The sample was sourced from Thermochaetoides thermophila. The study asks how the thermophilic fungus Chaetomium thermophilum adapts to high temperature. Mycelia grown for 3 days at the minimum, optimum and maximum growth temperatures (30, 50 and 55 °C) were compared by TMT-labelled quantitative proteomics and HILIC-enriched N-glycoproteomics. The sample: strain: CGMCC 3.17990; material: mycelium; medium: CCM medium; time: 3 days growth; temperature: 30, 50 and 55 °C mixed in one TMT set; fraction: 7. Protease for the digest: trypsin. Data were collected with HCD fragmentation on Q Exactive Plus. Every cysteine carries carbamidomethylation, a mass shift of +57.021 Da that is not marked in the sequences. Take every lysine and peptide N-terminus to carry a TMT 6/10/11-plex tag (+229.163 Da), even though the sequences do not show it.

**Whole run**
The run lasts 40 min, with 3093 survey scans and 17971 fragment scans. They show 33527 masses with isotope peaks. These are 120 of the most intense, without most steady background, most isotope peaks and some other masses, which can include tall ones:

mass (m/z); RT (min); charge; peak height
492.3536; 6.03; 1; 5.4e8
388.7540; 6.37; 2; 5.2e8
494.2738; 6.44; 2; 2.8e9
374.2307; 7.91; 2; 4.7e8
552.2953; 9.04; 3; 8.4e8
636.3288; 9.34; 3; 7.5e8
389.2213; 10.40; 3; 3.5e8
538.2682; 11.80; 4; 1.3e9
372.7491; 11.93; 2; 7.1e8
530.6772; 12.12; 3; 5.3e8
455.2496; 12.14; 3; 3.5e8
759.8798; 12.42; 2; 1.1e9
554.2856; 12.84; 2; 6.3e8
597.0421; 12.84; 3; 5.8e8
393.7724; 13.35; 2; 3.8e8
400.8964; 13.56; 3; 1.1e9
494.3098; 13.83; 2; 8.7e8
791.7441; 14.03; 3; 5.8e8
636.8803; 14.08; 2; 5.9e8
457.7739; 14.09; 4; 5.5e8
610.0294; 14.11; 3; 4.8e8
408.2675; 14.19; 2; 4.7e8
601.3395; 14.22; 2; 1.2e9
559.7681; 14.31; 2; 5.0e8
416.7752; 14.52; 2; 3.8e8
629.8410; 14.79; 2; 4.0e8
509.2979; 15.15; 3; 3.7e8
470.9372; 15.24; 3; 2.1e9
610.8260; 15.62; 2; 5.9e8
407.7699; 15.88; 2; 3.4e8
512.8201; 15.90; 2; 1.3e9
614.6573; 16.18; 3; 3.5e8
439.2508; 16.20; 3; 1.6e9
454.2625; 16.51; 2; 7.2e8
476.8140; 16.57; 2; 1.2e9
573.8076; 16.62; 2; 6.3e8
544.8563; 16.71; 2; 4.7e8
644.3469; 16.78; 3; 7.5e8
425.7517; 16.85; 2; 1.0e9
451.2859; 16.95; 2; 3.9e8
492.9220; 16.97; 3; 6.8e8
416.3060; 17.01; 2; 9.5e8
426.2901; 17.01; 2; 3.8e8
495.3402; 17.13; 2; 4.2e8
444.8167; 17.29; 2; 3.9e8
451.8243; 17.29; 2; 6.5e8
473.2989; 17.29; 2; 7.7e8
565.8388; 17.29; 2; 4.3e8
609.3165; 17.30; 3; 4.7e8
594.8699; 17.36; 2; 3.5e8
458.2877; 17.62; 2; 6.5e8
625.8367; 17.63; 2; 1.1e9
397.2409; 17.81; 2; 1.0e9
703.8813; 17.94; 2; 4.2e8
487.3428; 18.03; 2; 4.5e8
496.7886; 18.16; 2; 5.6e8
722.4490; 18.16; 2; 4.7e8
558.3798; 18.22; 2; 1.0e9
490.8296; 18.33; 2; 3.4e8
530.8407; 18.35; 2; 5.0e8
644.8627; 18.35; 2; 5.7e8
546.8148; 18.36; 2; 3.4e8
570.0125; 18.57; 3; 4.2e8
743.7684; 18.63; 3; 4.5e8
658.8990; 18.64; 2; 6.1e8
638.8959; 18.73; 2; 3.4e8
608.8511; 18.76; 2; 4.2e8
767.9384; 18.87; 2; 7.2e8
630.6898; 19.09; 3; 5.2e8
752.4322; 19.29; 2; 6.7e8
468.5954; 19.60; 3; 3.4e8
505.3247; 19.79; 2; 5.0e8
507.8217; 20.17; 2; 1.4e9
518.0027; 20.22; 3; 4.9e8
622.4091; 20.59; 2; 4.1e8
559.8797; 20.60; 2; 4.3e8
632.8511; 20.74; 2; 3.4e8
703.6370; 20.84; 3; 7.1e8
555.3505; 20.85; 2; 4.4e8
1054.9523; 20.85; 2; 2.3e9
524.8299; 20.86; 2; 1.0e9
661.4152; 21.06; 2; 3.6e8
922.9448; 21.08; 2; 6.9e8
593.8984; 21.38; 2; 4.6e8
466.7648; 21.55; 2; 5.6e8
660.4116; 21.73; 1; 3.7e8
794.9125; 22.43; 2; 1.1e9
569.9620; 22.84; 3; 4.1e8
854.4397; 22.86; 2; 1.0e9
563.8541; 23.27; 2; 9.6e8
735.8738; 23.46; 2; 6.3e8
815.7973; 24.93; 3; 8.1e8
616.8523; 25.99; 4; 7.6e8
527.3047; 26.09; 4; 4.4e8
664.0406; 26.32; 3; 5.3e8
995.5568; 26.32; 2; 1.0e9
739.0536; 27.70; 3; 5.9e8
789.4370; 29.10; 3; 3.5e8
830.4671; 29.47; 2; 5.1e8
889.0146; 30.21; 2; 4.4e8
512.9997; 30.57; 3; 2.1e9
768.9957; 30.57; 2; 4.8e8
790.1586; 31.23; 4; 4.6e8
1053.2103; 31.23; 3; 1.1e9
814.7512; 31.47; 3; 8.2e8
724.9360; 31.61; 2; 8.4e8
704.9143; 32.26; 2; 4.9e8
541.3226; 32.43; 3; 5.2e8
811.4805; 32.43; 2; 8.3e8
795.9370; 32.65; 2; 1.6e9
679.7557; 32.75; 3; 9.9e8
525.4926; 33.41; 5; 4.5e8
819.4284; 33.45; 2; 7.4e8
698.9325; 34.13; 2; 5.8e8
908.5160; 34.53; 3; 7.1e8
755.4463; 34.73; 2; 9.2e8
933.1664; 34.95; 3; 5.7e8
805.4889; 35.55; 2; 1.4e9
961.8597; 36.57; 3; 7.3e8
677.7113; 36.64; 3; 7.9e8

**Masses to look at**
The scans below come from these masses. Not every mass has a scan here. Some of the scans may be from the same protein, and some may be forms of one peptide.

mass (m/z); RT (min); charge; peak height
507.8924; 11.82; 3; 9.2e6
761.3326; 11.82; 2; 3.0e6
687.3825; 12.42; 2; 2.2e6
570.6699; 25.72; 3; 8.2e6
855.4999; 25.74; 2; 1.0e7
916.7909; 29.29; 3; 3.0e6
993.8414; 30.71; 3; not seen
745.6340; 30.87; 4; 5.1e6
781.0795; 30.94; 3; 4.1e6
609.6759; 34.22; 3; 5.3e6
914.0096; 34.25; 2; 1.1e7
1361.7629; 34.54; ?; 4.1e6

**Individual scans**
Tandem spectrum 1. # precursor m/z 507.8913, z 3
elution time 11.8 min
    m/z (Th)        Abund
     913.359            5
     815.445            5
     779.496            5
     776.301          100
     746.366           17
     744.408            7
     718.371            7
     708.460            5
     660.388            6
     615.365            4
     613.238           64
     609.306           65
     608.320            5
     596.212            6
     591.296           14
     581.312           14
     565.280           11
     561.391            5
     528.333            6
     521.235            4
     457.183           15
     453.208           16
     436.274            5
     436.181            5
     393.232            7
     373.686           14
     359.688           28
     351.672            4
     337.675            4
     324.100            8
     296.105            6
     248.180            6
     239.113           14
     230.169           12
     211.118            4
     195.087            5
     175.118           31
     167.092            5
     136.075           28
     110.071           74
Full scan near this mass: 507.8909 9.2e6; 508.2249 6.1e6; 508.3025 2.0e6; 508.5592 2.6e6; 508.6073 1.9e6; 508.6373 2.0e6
Top hit: YDTHYCYDR (0.99)
Peaks accounted for: y5 776.301; imm H 110.071; b3 609.306; y4 613.238; y1 175.118; imm Y 136.075; b4 746.366; y3 453.208; y6++ 457.183; b4++ 373.686; a3 581.312; b3-H2O 591.296; internal TH 239.113; tag ion 230.169; internal YC 324.100; b1 393.232; a4 718.371; internal YC-CO 296.105; y4-NH3 596.212; y3-NH3 436.181; y6 913.359; internal TH-CO 211.118

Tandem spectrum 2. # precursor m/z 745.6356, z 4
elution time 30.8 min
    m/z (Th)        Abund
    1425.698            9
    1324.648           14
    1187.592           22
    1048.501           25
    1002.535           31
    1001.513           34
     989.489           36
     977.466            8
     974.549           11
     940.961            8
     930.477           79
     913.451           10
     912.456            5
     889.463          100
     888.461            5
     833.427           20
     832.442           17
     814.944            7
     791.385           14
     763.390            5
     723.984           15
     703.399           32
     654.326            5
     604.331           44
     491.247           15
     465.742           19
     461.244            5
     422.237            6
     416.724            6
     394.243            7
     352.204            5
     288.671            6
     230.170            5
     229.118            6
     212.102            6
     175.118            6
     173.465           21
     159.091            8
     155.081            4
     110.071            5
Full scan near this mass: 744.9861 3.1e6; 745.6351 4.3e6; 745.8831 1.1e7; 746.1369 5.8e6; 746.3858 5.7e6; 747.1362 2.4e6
Top hit: CTIVEGLPGGPIMTHWAPPFQGTQR (0.99)
Peaks accounted for: b6 889.463; y8 930.477; b3 604.331; y18++ 989.489; y9 1001.513; b4 703.399; y10 1187.592; y7 833.427; y8++ 465.742; b5 832.442; b2 491.247; y11 1324.648; y8-NH3 913.451; y12 1425.698; y17++ 940.961; imm W 159.091; internal PGGPI 422.237; internal PGG 212.102; internal VE 229.118; y1 175.118; tag ion 230.170; y16++ 912.456; imm H 110.071; y4 461.244; internal PG 155.081

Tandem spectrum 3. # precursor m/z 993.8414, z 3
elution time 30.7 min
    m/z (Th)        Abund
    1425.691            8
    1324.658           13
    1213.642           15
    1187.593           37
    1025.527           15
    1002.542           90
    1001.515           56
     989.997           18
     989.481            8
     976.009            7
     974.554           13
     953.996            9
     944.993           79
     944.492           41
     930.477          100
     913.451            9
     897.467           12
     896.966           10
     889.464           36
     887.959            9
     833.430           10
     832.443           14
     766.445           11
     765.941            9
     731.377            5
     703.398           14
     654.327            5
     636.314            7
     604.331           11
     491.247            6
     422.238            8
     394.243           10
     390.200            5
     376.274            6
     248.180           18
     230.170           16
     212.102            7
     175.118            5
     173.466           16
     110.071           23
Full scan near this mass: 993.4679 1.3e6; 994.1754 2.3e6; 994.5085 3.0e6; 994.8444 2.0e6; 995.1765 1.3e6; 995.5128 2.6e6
The same neutral mass as scan 2, in a different charge state and at about the same time. The peaks in common include that scan's y1, y7, y8, y9, y10, y11, y12 and y18++.
Top hit: CTIVEGLPGGPIMTHWAPPFQGTQR (0.99)
Peaks accounted for: y8 930.477; b7 1002.542; y9 1001.515; y10 1187.593; b6 889.464; imm H 110.071; b16++ 989.997; tag ion 230.170; b10 1213.642; b17++ 1025.527; b4 703.398; b5 832.443; a7 974.554; y11 1324.658; b15++ M+1 897.467; b3 604.331; y7 833.430; b15++ 896.966; y8-NH3 913.451; b15-H2O++ 887.959; y18++ 989.481; internal PGGPI 422.238; y12 1425.691; internal PGG 212.102; b2 491.247; b1 390.200; y1 175.118

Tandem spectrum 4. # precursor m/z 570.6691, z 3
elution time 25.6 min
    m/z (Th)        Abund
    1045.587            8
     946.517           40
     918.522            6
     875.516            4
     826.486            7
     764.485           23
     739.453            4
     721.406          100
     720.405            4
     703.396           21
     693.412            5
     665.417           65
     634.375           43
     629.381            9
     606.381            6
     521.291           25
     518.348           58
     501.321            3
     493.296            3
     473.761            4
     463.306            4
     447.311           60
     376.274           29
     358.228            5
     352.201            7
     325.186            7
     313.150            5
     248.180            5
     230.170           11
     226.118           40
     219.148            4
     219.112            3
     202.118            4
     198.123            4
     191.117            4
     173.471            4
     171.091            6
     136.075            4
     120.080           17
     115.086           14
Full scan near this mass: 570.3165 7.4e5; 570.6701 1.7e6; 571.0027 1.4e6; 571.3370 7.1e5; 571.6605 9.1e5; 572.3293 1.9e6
Top hit: GAYISPQVFAAK (0.99)
Peaks accounted for: b5 721.406; y4 665.417; y2 447.311; y3 518.348; b4 634.375; internal PQ 226.118; b7 946.517; y1 376.274; b3 521.291; y5 764.485; b5-H2O 703.396; imm F 120.080; tag ion 230.170; b8 1045.587; internal PQV 325.186; a4 606.381; a7 918.522; a5 693.412; internal SPQ 313.150; b2 358.228; internal PQ-CO 198.123; internal FA-CO 191.117; y6-NH3 875.516; imm Y 136.075; internal FA 219.112; a3 493.296; y3-NH3 501.321

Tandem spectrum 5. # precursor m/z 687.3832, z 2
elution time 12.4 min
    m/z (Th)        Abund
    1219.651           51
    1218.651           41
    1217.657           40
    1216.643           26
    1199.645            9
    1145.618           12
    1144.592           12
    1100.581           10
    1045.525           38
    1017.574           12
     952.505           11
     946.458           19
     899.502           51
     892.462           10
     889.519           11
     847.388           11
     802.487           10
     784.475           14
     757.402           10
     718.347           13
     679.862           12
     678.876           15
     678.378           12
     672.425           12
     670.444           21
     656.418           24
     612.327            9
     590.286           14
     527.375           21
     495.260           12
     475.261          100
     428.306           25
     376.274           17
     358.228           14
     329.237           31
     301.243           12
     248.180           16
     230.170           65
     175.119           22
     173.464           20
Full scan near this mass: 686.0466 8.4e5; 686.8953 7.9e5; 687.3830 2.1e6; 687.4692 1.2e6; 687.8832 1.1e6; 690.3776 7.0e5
Top hit: VVVEQN[Deamidated]SNVR (0.99)
Peaks accounted for: y4 475.261; tag ion 230.170; b6 899.502; y9 1045.525; b1 329.237; b2 428.306; b4 656.418; y1 175.119; b3 527.375; y8 946.458; prec-H2O++ M+1 678.876; b5 784.475; y5 590.286; y6 718.347; a1 301.243; prec-H2O++ 678.378; y7 847.388; b8 1100.581; b9 1199.645

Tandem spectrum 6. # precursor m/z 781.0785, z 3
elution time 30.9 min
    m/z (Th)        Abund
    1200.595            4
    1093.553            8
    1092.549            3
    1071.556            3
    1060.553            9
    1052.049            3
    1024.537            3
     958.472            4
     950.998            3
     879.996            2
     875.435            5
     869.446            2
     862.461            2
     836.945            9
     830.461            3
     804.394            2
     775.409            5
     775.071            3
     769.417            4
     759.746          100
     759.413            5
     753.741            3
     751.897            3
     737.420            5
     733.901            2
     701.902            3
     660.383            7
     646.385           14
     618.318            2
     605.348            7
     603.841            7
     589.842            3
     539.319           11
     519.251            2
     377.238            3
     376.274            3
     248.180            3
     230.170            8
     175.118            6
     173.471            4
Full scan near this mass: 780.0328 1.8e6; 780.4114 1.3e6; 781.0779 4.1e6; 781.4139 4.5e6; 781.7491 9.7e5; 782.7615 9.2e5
Top hit: FIDKDEIM[Oxidation]AWVSQER (0.99)
Peaks accounted for: prec-CH4SO+++ 759.746; b5++ 539.319; tag ion 230.170; b7++ 660.383; b3 605.348; b6++ 603.841; y1 175.118; prec-NH3+++ 775.409; y7 875.435; y8-CH4SO 958.472; b9++ 769.417; y10-CH4SO 1200.595; b1 377.238; prec-H2O+++ 775.071; y9-CH4SO 1071.556; b10++ 862.461; y4 519.251; b8++ 733.901; y6 804.394; y5 618.318

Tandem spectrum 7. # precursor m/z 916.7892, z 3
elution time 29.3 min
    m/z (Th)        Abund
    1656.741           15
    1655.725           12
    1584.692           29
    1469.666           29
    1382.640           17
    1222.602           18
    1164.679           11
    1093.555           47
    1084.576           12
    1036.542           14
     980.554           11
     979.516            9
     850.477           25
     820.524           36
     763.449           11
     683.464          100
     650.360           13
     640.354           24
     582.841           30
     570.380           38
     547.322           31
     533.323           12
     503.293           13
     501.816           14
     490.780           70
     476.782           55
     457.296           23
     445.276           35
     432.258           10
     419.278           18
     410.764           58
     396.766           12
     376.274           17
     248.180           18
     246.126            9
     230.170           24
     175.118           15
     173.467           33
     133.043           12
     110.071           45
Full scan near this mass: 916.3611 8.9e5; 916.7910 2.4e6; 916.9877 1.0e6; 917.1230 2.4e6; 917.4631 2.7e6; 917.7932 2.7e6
Top hit: VQLLHCLAN[Deamidated]SCEGGESLFASGIR (0.99)
Peaks accounted for: b4 683.464; b6++ 490.780; b5++ 410.764; y11 1093.555; imm H 110.071; b3 570.380; b5 820.524; b7++ 547.322; b8++ 582.841; y15 1584.692; y14 1469.666; y8 850.477; tag ion 230.170; b9++ 640.354; b2 457.296; y12 1222.602; y13 1382.640; y16 M+1 1656.741; y1 175.118; y10 1036.542; y5 503.293; y6 650.360; y16 1655.725; imm C(cam) 133.043; y7 763.449; b8 1164.679; b6 980.554; y4 432.258; y9 979.516

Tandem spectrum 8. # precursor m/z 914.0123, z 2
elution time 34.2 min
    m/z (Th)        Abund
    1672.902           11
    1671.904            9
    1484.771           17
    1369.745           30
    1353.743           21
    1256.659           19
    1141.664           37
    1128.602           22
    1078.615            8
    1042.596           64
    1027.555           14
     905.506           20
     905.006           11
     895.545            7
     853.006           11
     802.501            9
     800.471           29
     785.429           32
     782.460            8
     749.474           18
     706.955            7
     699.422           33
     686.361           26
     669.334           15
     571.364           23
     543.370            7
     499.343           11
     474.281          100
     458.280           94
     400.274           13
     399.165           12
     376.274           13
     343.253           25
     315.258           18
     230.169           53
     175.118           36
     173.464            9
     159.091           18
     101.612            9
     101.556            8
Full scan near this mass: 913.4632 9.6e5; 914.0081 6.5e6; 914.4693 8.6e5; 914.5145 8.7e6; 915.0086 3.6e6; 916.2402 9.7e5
Top hit: LDIQTIEVPDWLR (0.99)
Peaks accounted for: y3 474.281; b2 458.280; b7 1042.596; tag ion 230.169; b8 1141.664; y1 175.118; b4 699.422; y6 785.429; y11 1369.745; b5 800.471; y5 686.361; b1 343.253; b3 571.364; y9 1128.602; b10 1353.743; prec-NH3++ 905.506; y10 1256.659; imm W 159.091; a1 315.258; y12 1484.771; y5-NH3 669.334; y8 1027.555; internal PDW 399.165; prec-H2O++ 905.006; b5-H2O 782.460; a3 543.370; b6-H2O 895.545
Apparently also in the isolation window: AVVFGVFEPYLK/2 at m/z 914.05, with y1 376.274; b2 400.274; b3 499.343; y4 749.474; b6 802.501; b8 1078.615

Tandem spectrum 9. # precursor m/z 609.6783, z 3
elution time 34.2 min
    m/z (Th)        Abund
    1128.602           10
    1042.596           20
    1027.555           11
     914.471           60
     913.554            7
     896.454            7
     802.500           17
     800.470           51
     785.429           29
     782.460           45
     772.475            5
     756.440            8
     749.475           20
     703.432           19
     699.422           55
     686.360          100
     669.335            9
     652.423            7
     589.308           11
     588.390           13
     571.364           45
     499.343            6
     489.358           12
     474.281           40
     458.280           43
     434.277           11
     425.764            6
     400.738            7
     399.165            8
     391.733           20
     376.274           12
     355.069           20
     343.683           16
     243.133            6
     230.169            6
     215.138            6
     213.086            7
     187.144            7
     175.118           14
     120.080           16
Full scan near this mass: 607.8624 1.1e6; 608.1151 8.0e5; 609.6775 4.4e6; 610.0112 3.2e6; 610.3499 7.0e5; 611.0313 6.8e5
Same neutral mass as scan 8, in a different charge state and at about the same time. The peaks in common include scan 8's b5, b7, y1, y3, y5, y6, y8 and y9.
Top hit: LDIQTIEVPDWLR (0.99)
Peaks accounted for: y5 686.360; y7 914.471; b4 699.422; b5 800.470; b5-H2O 782.460; b3 571.364; b2 458.280; y3 474.281; y6 785.429; b7 1042.596; y5++ 343.683; y1 175.118; y4 589.308; y8 1027.555; y9 1128.602; y5-NH3 669.335; internal PDW 399.165; b6 913.554; y7-H2O 896.454; internal TI-CO 187.144; internal PD 213.086; internal IE 243.133; internal TI 215.138; tag ion 230.169; a5 772.475
Apparently also in the isolation window: AVVFGVFEPYLK/3 at m/z 609.70, with y1 376.274; y2 489.358; b3 499.343; y3 652.423; b5 703.432; y4 749.475; b6 802.500

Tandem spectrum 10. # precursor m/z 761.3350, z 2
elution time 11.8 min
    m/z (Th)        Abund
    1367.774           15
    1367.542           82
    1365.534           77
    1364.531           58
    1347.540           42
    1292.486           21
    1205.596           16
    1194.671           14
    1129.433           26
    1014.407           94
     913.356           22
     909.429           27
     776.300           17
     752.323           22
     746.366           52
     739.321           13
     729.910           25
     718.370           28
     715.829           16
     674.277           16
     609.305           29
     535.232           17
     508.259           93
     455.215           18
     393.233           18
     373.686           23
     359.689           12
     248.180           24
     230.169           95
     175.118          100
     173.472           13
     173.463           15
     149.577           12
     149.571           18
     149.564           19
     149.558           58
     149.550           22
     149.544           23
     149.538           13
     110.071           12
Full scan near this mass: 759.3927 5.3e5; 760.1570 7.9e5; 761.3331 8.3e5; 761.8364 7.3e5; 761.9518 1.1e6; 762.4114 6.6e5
Same neutral mass as scan 1, at another charge and at about the same time. Recurring here: scan 1's b1, b3, b4, b4++, y1, y5 and y6.
Top hit: YDTHYCYDR (0.99)
Peaks accounted for: y1 175.118; tag ion 230.169; y7 1014.407; b2 508.259; b4 746.366; b8 1347.540; b3 609.305; a4 718.370; b5 909.429; y8 1129.433; b4++ 373.686; y6 913.356; prec-H2O++ 752.323; b5++ 455.215; b1 393.233; b6++ 535.232; y5 776.300; b8++ 674.277; imm H 110.071

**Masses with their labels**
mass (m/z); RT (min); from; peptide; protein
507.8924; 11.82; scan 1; YDTHYCYDR; Gamma-butyrobetaine hydroxylase-like protein (G0S378)
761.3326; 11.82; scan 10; YDTHYCYDR; Gamma-butyrobetaine hydroxylase-like protein (G0S378)
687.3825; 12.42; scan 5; VVVEQN[Deamidated]SNVR; LEM-like domain-containing protein (G0SET8)
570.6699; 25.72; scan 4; GAYISPQVFAAK; Gamma-butyrobetaine hydroxylase-like protein (G0S378)
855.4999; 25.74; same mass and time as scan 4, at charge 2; GAYISPQVFAAK; Gamma-butyrobetaine hydroxylase-like protein (G0S378)
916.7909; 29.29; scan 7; VQLLHCLAN[Deamidated]SCEGGESLFASGIR; Gamma-butyrobetaine hydroxylase-like protein (G0S378)
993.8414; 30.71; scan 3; CTIVEGLPGGPIMTHWAPPFQGTQR; Gamma-butyrobetaine hydroxylase-like protein (G0S378)
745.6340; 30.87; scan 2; CTIVEGLPGGPIMTHWAPPFQGTQR; Gamma-butyrobetaine hydroxylase-like protein (G0S378)
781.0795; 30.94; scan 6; FIDKDEIM[Oxidation]AWVSQER; Gamma-butyrobetaine hydroxylase-like protein (G0S378)
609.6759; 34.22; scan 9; LDIQTIEVPDWLR; LEM-like domain-containing protein (G0SET8)
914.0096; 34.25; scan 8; LDIQTIEVPDWLR; LEM-like domain-containing protein (G0SET8)
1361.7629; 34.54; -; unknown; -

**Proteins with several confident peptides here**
- Scans 1, 2, 3, 4, 6, 7 and 10: 5 peptides of Gamma-butyrobetaine hydroxylase-like protein (CTHT_0019990, G0S378, Chaetomium thermophilum). These scans cover residues 369-391, 410-418, 428-452, 518-529 and 541-555 of its 617 residues.
- Scans 5, 8 and 9: 2 peptides of LEM-like domain-containing protein (CTHT_0059670, G0SET8, Chaetomium thermophilum). These scans cover residues 395-407 and 682-691 of its 766 residues.